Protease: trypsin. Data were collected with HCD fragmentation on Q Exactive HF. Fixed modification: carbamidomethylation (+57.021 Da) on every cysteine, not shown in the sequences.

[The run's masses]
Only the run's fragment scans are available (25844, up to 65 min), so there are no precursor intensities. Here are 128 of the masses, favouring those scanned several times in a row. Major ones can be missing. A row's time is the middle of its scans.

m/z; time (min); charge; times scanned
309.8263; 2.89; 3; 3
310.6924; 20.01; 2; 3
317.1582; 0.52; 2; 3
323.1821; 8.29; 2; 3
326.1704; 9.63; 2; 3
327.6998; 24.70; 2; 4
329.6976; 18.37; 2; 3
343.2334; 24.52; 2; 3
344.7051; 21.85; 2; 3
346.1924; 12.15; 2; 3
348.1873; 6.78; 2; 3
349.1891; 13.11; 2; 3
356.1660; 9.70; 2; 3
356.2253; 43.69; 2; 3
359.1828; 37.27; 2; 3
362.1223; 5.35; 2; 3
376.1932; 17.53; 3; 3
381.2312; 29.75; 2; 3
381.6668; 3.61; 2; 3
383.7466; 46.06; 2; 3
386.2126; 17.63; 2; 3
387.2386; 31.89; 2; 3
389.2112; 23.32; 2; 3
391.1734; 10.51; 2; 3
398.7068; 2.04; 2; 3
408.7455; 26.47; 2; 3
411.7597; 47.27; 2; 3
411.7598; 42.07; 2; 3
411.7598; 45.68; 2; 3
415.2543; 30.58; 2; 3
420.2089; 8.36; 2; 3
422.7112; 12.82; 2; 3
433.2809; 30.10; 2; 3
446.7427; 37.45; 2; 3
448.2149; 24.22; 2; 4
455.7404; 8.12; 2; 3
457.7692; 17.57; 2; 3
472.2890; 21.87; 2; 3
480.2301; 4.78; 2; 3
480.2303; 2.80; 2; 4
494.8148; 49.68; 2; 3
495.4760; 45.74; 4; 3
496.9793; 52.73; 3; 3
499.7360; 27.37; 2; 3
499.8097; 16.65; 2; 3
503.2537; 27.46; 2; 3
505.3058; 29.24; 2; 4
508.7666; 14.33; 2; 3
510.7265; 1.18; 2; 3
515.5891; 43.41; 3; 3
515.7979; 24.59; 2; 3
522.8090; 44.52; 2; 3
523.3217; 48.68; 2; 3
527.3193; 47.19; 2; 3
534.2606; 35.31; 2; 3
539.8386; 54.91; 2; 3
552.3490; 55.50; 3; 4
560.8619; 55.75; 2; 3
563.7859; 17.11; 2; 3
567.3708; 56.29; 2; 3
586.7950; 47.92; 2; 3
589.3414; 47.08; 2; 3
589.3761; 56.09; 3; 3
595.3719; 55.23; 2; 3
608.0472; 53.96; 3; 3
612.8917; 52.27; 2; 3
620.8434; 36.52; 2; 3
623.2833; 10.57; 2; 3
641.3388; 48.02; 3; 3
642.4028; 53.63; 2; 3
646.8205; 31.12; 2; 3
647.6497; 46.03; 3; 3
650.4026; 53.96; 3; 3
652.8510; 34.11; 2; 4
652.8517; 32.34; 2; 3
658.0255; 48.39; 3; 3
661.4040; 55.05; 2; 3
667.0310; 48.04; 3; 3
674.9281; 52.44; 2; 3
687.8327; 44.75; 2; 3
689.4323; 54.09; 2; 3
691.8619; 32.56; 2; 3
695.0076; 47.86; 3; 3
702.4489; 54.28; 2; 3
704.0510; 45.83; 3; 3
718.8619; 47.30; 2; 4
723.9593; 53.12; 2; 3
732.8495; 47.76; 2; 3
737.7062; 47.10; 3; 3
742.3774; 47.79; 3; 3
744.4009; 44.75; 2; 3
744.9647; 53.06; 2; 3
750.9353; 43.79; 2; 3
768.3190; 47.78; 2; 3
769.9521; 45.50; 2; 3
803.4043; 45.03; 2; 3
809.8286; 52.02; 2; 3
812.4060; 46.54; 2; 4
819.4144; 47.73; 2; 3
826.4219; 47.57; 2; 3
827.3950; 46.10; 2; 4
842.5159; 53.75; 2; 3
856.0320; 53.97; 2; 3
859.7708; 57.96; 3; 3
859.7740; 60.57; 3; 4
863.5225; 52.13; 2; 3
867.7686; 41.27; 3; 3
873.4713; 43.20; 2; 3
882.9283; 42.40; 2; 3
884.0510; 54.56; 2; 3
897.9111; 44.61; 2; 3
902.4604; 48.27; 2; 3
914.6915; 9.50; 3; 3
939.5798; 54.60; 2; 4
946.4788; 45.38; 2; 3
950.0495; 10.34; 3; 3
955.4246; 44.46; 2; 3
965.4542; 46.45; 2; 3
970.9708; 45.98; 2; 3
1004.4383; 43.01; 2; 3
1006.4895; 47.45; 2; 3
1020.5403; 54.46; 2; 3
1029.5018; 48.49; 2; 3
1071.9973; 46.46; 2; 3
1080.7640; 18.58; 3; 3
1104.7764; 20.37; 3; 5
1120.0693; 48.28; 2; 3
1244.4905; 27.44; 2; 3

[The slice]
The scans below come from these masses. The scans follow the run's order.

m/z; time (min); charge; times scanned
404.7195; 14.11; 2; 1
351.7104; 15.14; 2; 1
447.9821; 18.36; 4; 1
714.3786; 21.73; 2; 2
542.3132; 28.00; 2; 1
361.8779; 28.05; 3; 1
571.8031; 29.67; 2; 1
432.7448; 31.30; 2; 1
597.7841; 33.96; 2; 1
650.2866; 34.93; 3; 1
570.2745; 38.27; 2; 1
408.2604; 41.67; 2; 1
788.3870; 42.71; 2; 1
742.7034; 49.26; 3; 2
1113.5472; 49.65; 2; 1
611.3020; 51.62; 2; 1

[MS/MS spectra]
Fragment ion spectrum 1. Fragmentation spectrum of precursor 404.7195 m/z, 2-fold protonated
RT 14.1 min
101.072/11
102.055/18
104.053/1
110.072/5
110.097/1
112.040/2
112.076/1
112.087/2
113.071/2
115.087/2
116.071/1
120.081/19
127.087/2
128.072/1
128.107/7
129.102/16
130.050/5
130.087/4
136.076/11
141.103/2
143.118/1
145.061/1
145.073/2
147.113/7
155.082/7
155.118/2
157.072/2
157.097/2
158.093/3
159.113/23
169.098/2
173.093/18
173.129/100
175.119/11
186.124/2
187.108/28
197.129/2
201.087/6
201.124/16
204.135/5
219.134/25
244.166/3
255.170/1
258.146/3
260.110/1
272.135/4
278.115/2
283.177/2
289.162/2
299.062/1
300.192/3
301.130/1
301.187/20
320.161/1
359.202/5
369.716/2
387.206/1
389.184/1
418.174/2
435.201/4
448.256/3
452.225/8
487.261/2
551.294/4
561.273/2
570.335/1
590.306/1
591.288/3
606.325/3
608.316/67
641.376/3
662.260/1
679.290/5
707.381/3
Hits:
* TVGVYNR (0.99)
Peaks accounted for: 112.087 (Imm-R-17), 129.102 (int VG-28), 136.076 (Imm-Y), 157.097 (int VG), 158.093 (y1-17), 173.129 (a2), 175.119 (y1), 201.124 (b2), 258.146 (b3), 272.135 (y2-17), 278.115 (int YN), 289.162 (y2), 320.161 (int GVY), 435.201 (y3-17), 452.225 (y3), 551.294 (y4), 591.288 (y5-17), 608.316 (y5), 707.381 (y6)

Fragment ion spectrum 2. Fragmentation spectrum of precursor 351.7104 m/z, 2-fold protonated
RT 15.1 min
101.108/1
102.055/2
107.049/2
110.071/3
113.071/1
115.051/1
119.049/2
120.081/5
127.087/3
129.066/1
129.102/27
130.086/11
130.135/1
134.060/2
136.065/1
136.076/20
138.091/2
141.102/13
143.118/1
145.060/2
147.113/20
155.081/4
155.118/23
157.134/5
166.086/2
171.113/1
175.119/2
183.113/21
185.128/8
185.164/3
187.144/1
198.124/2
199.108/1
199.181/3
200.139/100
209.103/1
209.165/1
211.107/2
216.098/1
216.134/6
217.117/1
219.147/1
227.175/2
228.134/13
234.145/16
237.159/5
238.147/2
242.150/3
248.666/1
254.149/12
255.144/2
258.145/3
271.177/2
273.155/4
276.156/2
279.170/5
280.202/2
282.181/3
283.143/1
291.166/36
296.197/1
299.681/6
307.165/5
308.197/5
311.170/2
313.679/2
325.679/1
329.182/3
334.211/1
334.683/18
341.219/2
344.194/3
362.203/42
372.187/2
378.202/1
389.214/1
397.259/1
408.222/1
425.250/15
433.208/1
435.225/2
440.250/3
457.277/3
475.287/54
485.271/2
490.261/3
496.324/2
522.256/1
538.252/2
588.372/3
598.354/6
Hits:
* NILAGSK (0.95)
Peaks accounted for: 101.108 (Imm-K), 129.066 (int AG), 129.102 (y1-18), 130.086 (y1-17), 145.060 (int GS), 147.113 (y1), 157.134 (int LA-28), 185.128 (int LA), 199.181 (int IL-28), 200.139 (a2), 211.107 (b2-17), 216.098 (int AGS), 216.134 (y2-18), 217.117 (y2-17), 227.175 (int IL), 228.134 (b2), 234.145 (y2), 238.147 (y5(2+)), 242.150 (int LAG), 273.155 (y3-18), 291.166 (y3), 329.182 (int LAGS), 341.219 (b3), 344.194 (y4-18), 362.203 (y4), 457.277 (y5-18), 475.287 (y5), 588.372 (y6)

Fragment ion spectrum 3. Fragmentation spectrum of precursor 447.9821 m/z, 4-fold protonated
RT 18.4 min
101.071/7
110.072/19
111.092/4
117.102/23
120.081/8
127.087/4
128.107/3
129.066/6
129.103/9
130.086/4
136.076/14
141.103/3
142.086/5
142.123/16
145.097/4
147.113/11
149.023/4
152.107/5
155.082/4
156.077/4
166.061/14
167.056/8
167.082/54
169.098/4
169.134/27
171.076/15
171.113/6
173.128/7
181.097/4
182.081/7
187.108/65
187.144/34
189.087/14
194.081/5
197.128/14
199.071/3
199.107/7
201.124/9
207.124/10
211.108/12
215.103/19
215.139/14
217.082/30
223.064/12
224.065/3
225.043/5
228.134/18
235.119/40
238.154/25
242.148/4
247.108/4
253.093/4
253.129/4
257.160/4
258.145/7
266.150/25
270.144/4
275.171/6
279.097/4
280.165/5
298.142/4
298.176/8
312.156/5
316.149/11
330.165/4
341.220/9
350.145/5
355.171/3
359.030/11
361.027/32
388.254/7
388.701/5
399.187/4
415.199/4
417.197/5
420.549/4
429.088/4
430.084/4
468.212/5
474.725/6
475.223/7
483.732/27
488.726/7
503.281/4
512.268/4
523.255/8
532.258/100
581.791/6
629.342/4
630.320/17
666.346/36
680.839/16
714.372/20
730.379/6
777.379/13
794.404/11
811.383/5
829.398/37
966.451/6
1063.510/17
Hits:
* ITDVTPVPHN[+0.9840]GCRPPK (0.99)
Peaks accounted for: 110.072 (Imm-H), 129.103 (y1-18), 130.086 (y1-17), 147.113 (y1), 171.113 (y3(2+)), 187.144 (a2), 197.128 (b2-18), 215.139 (b2), 280.165 (int VTP-18), 298.142 (int TDV-18), 298.176 (int VTP), 312.156 (b3-18), 316.149 (int TDV), 330.165 (b3), 341.220 (y3), 350.145 (int PHN[+0.9840]), 355.171 (y9(3+)), 415.199 (y7(2+)), 417.197 (int TDVT), 420.549 (y11(3+)), 475.223 (y8-17(2+)), 483.732 (y8(2+)), 512.268 (b5-18), 532.258 (y9(2+)), 581.791 (y10(2+)), 630.320 (y11(2+)), 680.839 (y12(2+)), 714.372 (y6), 730.379 (y13(2+)), 829.398 (y7), 966.451 (y8), 1063.510 (y9)

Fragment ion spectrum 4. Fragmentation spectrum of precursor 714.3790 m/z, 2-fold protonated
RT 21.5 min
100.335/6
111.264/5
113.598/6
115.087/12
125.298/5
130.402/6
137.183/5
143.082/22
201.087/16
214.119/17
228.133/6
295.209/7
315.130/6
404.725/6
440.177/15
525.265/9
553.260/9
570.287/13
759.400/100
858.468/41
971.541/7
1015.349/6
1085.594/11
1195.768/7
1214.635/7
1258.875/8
Hits:
* AAAENIVPNTTGAAK (0.90)
Peaks accounted for: 115.087 (a2), 143.082 (b2), 201.087 (int AE), 214.119 (b3), 228.133 (int NI), 315.130 (int AEN), 440.177 (b5-17), 553.260 (b6-17), 570.287 (b6), 759.400 (y8), 858.468 (y9), 1085.594 (y11), 1214.635 (y12)

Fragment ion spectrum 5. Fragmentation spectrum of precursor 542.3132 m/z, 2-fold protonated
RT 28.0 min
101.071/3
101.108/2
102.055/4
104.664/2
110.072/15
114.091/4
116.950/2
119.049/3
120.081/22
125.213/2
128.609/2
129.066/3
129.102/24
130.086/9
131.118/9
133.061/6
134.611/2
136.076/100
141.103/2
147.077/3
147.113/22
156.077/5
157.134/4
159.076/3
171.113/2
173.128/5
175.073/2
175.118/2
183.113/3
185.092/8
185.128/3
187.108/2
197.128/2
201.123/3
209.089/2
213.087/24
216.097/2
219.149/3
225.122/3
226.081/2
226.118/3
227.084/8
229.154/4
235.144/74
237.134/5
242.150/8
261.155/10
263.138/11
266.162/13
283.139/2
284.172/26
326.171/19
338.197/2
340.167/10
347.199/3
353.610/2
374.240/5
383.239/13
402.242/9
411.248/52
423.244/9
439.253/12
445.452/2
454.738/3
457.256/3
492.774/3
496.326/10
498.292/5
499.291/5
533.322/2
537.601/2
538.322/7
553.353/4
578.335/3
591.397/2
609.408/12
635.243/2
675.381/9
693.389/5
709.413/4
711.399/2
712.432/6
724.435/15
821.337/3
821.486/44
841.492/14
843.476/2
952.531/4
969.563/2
Hits:
* VYPDIIVHK (0.99)
Peaks accounted for: 101.108 (Imm-K), 110.072 (Imm-H), 129.102 (y1-18), 130.086 (y1-17), 136.076 (Imm-Y), 147.113 (y1), 185.092 (int PD-28), 213.087 (int PD), 235.144 (a2), 237.134 (int VH), 263.138 (b2), 266.162 (y2-18), 284.172 (y2), 326.171 (int PDI), 383.239 (y3), 402.242 (y7-18(2+)), 411.248 (y7(2+)), 439.253 (int PDII), 492.774 (y8(2+)), 496.326 (y4), 538.322 (int PDIIV), 609.408 (y5), 675.381 (int PDIIVH), 724.435 (y6), 821.486 (y7)

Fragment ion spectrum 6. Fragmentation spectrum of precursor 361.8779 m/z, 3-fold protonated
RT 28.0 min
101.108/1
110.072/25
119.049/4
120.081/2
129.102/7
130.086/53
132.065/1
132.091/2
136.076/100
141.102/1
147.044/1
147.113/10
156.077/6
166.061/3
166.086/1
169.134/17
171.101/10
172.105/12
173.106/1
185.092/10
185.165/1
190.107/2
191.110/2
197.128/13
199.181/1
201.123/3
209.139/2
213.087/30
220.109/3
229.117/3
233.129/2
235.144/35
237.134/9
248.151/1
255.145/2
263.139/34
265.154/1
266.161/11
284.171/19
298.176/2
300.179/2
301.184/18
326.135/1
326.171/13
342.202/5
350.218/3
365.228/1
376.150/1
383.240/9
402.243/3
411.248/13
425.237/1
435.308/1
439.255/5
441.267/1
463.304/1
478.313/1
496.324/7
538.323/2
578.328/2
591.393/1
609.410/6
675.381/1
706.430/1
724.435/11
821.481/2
The same neutral mass as scan 5, at another charge and at about the same time. Recurring here: scan 5's y1, y2, y3, y4, y5, y6, y7 and y7(2+).
Hits:
* VYPDIIVHK (0.99)
Peaks accounted for: 101.108 (Imm-K), 110.072 (Imm-H), 129.102 (y1-18), 130.086 (y1-17), 136.076 (Imm-Y), 147.113 (y1), 185.092 (int PD-28), 201.123 (int DI-28), 209.139 (int VH-28), 213.087 (int PD), 229.117 (int DI), 235.144 (a2), 237.134 (int VH), 263.139 (b2), 266.161 (y2-18), 284.171 (y2), 326.171 (int PDI), 342.202 (int DII), 350.218 (int IVH), 365.228 (y3-18), 376.150 (int YPD), 383.240 (y3), 402.243 (y7-18(2+)), 411.248 (y7(2+)), 439.255 (int PDII), 441.267 (int DIIV), 463.304 (int IIVH), 478.313 (y4-18), 496.324 (y4), 538.323 (int PDIIV), 609.410 (y5), 675.381 (int PDIIVH), 706.430 (y6-18), 724.435 (y6), 821.481 (y7)

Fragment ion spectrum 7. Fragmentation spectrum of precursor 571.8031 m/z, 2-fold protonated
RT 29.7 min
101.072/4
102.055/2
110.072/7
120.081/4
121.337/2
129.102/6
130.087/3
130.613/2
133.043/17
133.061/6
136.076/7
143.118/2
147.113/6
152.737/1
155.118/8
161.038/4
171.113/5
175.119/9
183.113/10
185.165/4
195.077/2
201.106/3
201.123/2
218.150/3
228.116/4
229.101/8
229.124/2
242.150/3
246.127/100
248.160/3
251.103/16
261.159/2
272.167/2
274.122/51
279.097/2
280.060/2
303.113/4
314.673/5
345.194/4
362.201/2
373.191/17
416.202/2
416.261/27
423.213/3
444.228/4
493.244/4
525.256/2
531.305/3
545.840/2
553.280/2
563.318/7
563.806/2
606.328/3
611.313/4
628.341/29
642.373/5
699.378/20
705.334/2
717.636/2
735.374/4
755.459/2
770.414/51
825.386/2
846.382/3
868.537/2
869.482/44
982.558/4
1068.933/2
Hits:
* CLVAAPDGIAR (0.99)
Peaks accounted for: 133.043 (a1), 143.118 (int VA-28), 171.113 (int VA), 175.119 (y1), 242.150 (int VAA), 246.127 (a2), 274.122 (b2), 314.673 (y6(2+)), 345.194 (a3), 373.191 (b3), 416.261 (y4), 444.228 (b4), 611.313 (y6-17), 628.341 (y6), 699.378 (y7), 770.414 (y8), 869.482 (y9)

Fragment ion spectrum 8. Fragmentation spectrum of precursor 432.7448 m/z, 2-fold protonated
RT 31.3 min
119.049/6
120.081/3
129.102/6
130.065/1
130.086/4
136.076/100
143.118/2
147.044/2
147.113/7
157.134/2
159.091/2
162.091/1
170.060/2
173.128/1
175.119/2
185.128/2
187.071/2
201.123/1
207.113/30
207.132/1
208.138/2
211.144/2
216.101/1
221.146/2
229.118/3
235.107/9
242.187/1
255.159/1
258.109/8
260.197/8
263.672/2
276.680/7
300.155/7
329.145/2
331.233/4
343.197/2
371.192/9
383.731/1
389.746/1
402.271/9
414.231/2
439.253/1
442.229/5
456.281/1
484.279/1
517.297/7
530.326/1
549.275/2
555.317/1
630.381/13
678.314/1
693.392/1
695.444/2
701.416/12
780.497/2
Hits:
* YALDAALK (0.99)
Peaks accounted for: 129.102 (y1-18), 130.086 (y1-17), 136.076 (Imm-Y), 147.113 (y1), 157.134 (int AL-28), 185.128 (int AL), 187.071 (int DA), 201.123 (int LD-28), 207.113 (a2), 229.118 (int LD), 235.107 (b2), 242.187 (y2-18), 258.109 (int DAA), 260.197 (y2), 300.155 (int ALD), 331.233 (y3), 371.192 (int ALDA), 402.271 (y4), 517.297 (y5), 630.381 (y6), 701.416 (y7)

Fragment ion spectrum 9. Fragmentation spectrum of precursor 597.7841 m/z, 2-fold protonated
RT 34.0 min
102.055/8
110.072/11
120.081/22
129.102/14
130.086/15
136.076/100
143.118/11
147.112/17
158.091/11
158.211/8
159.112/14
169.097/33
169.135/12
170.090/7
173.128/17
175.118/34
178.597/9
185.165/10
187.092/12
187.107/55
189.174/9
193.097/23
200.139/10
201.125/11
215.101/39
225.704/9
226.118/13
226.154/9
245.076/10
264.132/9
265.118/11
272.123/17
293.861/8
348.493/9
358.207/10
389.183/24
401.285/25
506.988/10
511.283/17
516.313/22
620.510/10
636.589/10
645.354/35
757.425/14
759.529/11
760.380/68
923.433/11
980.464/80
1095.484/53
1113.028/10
Hits:
* VDGYDEDILR (0.99)
Peaks accounted for: 102.055 (Imm-E), 136.076 (Imm-Y), 158.091 (y1-17), 175.118 (y1), 187.107 (a2), 215.101 (b2), 245.076 (int DE), 272.123 (b3), 401.285 (y3), 516.313 (y4), 645.354 (y5), 760.380 (y6), 980.464 (y8), 1095.484 (y9)

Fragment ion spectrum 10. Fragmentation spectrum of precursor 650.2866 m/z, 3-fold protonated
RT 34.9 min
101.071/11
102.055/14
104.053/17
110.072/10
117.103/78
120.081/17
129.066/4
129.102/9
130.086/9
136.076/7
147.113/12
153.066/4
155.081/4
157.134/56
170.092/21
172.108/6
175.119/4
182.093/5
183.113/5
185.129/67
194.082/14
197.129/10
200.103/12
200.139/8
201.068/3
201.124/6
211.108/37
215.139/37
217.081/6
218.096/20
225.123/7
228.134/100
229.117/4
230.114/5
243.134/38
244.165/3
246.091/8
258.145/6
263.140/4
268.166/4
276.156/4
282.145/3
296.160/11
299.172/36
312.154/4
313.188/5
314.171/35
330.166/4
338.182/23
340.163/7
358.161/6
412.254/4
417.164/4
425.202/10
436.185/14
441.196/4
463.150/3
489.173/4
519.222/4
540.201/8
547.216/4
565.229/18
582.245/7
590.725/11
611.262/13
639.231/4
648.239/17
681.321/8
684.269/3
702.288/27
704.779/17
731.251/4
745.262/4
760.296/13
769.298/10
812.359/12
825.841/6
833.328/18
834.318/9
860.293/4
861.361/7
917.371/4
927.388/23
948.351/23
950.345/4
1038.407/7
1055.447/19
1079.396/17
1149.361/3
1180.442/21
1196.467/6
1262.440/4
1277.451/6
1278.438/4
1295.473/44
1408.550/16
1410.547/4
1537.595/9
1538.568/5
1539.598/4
Hits:
* VQALEIDTMDMHECEK (0.99)
Peaks accounted for: 101.071 (Imm-Q), 102.055 (Imm-E), 104.053 (Imm-M), 110.072 (Imm-H), 129.102 (y1-18), 130.086 (y1-17), 147.113 (y1), 157.134 (int AL-28), 172.108 (int QA-28), 185.129 (int AL), 200.103 (int QA), 200.139 (a2), 201.124 (int ID-28), 211.108 (b2-17), 215.139 (int LE-28), 217.081 (int DT), 225.123 (int LE-18), 228.134 (b2), 229.117 (int ID), 243.134 (int LE), 258.145 (y2-18), 276.156 (y2), 282.145 (b3-17), 296.160 (int ALE-18), 299.172 (b3), 312.154 (int IDT-18), 313.188 (int QAL), 314.171 (int ALE), 330.166 (int IDT), 358.161 (int EID), 412.254 (b4), 417.164 (y6(2+)), 436.185 (y3), 463.150 (int DTMD), 540.201 (y8(2+)), 547.216 (y4-18), 565.229 (y4), 590.725 (y9(2+)), 639.231 (y10-18(2+)), 648.239 (y10(2+)), 684.269 (y5-18), 702.288 (y5), 704.779 (y11(2+)), 760.296 (y12-18(2+)), 769.298 (y12(2+)), 825.841 (y13(2+)), 833.328 (y6), 861.361 (y14(2+)), 948.351 (y7), 1079.396 (y8), 1180.442 (y9), 1277.451 (y10-18), 1278.438 (y10-17), 1295.473 (y10), 1408.550 (y11), 1537.595 (y12)
Probable co-eluting peptide: NMQDMVEDYR/2 at m/z 650.77, with 175.119 (y1), 246.091 (b2), 338.182 (y2), 489.173 (b4), 681.321 (y5), 812.359 (y6), 927.388 (y7), 1055.447 (y8)

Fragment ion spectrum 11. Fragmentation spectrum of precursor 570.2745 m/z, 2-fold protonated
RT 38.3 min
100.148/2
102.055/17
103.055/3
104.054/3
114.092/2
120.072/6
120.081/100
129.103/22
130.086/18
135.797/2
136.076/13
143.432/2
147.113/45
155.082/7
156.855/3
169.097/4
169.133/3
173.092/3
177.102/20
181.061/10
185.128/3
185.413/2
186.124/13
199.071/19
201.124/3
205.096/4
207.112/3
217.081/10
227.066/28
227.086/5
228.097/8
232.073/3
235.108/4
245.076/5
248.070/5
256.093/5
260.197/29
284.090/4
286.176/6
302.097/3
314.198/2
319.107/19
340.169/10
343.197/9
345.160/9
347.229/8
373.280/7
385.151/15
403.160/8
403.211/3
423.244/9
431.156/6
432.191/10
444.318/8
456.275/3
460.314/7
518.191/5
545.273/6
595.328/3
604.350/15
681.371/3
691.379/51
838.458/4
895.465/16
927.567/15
Hits:
* EDGFSCALLK (0.99)
Peaks accounted for: 102.055 (a1), 120.081 (Imm-F), 129.103 (y1-18), 130.086 (y1-17), 147.113 (y1), 177.102 (int GF-28), 185.128 (int AL), 205.096 (int GF), 207.112 (int FS-28), 217.081 (a2), 227.066 (b2-18), 232.073 (int CA), 235.108 (int FS), 245.076 (b2), 248.070 (int SC), 260.197 (y2), 284.090 (b3-18), 302.097 (b3), 319.107 (int SCA), 345.160 (int CAL), 373.280 (y3), 431.156 (b4-18), 432.191 (int SCAL), 444.318 (y4), 518.191 (b5-18), 604.350 (y5), 691.379 (y6), 838.458 (y7), 895.465 (y8)

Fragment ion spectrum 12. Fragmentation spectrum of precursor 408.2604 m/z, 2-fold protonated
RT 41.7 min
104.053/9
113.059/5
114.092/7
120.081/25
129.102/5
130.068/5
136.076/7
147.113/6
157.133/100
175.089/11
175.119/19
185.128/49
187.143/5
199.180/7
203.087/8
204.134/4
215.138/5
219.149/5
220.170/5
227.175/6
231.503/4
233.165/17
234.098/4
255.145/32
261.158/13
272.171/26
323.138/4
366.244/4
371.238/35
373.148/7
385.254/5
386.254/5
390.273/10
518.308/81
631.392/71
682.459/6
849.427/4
Hits:
* ALLFVPR (0.85)
Peaks accounted for: 120.081 (Imm-F), 157.133 (a2), 175.119 (y1), 185.128 (b2), 199.180 (int LL-28), 227.175 (int LL), 233.165 (int LF-28), 255.145 (y2-17), 261.158 (int LF), 272.171 (y2), 371.238 (y3), 518.308 (y4), 631.392 (y5)

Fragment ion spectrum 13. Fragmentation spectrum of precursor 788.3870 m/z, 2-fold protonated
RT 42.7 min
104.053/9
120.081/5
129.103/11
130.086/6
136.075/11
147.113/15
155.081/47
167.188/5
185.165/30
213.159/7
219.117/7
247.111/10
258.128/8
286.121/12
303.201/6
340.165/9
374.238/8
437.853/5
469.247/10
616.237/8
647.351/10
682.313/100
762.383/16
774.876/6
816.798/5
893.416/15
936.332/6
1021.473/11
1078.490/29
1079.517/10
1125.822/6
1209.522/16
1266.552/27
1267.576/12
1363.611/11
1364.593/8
Hits:
* LVPGMGGAMDLCAGVK (0.99)
Peaks accounted for: 104.053 (Imm-M), 129.103 (y1-18), 130.086 (y1-17), 147.113 (y1), 155.081 (int PG), 185.165 (a2), 213.159 (b2), 286.121 (int PGM), 303.201 (y3), 374.238 (y4), 647.351 (y6), 682.313 (y14(2+)), 762.383 (y7), 893.416 (y8), 1021.473 (y10), 1078.490 (y11), 1209.522 (y12), 1266.552 (y13), 1363.611 (y14)

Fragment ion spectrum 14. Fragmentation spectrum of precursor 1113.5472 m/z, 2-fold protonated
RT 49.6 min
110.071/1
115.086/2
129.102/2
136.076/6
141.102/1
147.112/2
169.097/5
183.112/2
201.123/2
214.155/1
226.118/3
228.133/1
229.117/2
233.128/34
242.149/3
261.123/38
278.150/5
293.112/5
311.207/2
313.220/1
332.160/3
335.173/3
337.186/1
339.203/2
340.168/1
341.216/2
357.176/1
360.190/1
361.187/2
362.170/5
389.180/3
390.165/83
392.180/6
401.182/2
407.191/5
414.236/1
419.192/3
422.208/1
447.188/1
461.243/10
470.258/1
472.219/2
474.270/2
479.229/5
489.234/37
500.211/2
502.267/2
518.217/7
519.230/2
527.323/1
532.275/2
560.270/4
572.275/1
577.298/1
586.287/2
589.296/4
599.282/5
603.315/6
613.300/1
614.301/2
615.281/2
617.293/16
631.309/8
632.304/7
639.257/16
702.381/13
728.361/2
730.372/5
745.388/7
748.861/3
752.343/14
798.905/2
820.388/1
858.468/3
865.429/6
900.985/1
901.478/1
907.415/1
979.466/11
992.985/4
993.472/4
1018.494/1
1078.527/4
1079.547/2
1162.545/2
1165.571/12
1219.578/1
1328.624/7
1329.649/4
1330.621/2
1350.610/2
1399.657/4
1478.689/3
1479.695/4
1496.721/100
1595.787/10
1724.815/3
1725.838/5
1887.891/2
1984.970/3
Hits:
* AGIPYEVPAYSVNIICGSGMK (0.99)
Peaks accounted for: 129.102 (y1-18), 136.076 (Imm-Y), 141.102 (int PA-28), 147.112 (y1), 169.097 (int PA), 201.123 (int EV-28), 214.155 (a3), 228.133 (int NI), 229.117 (int EV), 242.149 (b3), 261.123 (y2-17), 278.150 (y2), 293.112 (int YE), 311.207 (a4), 332.160 (int PAY), 335.173 (y3), 339.203 (b4), 341.216 (int NII), 390.165 (int PYE), 392.180 (int YEV), 414.236 (int SVNI), 419.192 (int PAYS), 422.208 (y4), 474.270 (a5), 479.229 (y5), 489.234 (int PYEV), 502.267 (b5), 586.287 (int PYEVP), 603.315 (a6), 613.300 (b6-18), 631.309 (b6), 632.304 (int PAYSVN), 639.257 (y6), 702.381 (a7), 730.372 (b7), 748.861 (y14(2+)), 752.343 (y7), 865.429 (y8), 979.466 (y9), 992.985 (y18(2+)), 1078.527 (y10), 1165.571 (y11), 1328.624 (y12), 1399.657 (y13), 1478.689 (y14-18), 1479.695 (y14-17), 1496.721 (y14), 1595.787 (y15), 1724.815 (y16), 1887.891 (y17), 1984.970 (y18)

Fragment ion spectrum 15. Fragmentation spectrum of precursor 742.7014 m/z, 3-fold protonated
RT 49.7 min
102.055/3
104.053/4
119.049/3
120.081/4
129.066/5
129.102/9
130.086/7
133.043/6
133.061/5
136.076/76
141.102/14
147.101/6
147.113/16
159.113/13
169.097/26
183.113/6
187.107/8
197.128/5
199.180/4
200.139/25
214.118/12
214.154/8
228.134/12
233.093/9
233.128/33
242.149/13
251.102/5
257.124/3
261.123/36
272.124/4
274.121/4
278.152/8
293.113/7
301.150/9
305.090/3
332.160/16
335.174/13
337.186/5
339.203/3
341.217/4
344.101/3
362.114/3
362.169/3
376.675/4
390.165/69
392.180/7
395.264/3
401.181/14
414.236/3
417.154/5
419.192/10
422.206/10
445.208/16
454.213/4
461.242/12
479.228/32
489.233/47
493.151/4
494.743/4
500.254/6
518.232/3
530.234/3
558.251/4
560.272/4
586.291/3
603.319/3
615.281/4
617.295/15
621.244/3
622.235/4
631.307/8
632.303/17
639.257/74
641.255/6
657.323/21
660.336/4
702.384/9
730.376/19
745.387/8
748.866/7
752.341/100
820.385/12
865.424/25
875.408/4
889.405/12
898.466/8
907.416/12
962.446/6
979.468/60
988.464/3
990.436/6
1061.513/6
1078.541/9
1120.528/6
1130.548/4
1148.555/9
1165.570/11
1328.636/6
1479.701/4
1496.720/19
The same neutral mass as scan 14, at another charge and at about the same time. The peaks in common include that scan's y7, y8, y9, y10, y11, y12, y14 and y14(2+).
Hits:
* AGIPYEVPAYSVNIICGSGMK (0.99)
Peaks accounted for: 102.055 (Imm-E), 104.053 (Imm-M), 129.066 (b2), 129.102 (y1-18), 130.086 (y1-17), 133.043 (Imm-C(cam)), 136.076 (Imm-Y), 141.102 (int PA-28), 147.113 (y1), 159.113 (int SV-28), 169.097 (int PA), 187.107 (int SV), 197.128 (int VP), 200.139 (int NI-28), 214.118 (int VN), 214.154 (a3), 228.134 (int NI), 233.093 (int YS-18), 242.149 (b3), 251.102 (int YS), 261.123 (y2-17), 274.121 (int IC), 278.152 (y2), 293.113 (int YE), 301.150 (int SVN), 305.090 (int CGS), 332.160 (int PAY), 335.174 (y3), 339.203 (b4), 341.217 (int NII), 362.114 (int CGSG), 376.675 (y7(2+)), 390.165 (int PYE), 392.180 (int YEV), 414.236 (int SVNI), 419.192 (int PAYS), 422.206 (y4), 479.228 (y5), 489.233 (int PYEV), 621.244 (y6-18), 622.235 (y6-17), 631.307 (b6), 632.303 (int PAYSVN), 639.257 (y6), 657.323 (int PYEVPA), 702.384 (a7), 730.376 (b7), 748.866 (y14(2+)), 752.341 (y7), 865.424 (y8), 898.466 (b9), 962.446 (y9-17), 979.468 (y9), 1078.541 (y10), 1130.548 (b11-18), 1148.555 (b11), 1165.570 (y11), 1328.636 (y12), 1479.701 (y14-17), 1496.720 (y14)

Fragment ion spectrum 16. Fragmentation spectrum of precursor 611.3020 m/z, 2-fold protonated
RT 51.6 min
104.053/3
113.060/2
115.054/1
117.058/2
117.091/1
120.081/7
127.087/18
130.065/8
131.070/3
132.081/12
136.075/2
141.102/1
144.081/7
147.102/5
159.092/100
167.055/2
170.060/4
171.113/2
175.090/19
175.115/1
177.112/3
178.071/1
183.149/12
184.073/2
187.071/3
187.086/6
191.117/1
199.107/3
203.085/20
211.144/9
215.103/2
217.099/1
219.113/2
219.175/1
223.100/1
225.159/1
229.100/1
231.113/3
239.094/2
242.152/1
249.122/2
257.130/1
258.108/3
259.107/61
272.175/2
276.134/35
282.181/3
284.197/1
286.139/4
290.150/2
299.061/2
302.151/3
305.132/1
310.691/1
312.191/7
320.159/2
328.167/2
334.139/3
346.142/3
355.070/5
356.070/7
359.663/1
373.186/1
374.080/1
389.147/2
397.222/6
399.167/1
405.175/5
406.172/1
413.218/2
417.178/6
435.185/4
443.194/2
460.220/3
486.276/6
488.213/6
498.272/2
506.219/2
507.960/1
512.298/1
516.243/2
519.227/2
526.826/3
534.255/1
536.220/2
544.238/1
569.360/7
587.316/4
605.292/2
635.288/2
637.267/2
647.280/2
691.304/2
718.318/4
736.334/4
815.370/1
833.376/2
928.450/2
Hits:
* AMVDAFTPIWA (0.99)
Peaks accounted for: 104.053 (Imm-M), 120.081 (Imm-F), 159.092 (Imm-W), 171.113 (int TP-28), 175.090 (a2), 183.149 (int PI-28), 187.071 (int DA), 191.117 (int AF-28), 199.107 (int TP), 203.085 (b2), 211.144 (int PI), 215.103 (int VD), 219.113 (int AF), 231.113 (int MV), 249.122 (int FT), 276.134 (y2), 286.139 (int VDA), 302.151 (b3), 312.191 (int TPI), 320.159 (int AFT), 334.139 (int DAF), 346.142 (int MVD), 397.222 (int PIW), 399.167 (b4-18), 417.178 (b4), 435.185 (int DAFT), 460.220 (a5), 486.276 (y4), 488.213 (b5), 498.272 (int TPIW), 587.316 (y5), 635.288 (b6), 718.318 (b7-18), 736.334 (b7), 815.370 (b8-18), 833.376 (b8), 928.450 (b9-18)

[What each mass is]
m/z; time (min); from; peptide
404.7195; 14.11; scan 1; TVGVYNR
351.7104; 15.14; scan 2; NILAGSK
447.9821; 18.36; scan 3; ITDVTPVPHN[+0.9840]GCRPPK
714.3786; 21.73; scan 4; AAAENIVPNTTGAAK
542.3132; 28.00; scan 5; VYPDIIVHK
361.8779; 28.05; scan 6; VYPDIIVHK
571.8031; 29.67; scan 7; CLVAAPDGIAR
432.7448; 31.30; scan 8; YALDAALK
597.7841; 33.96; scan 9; VDGYDEDILR
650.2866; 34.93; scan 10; VQALEIDTMDMHECEK
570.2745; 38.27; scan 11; EDGFSCALLK
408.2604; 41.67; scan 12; ALLFVPR
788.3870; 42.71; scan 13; LVPGMGGAMDLCAGVK
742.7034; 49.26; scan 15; AGIPYEVPAYSVNIICGSGMK
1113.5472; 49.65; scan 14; AGIPYEVPAYSVNIICGSGMK
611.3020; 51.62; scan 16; AMVDAFTPIWA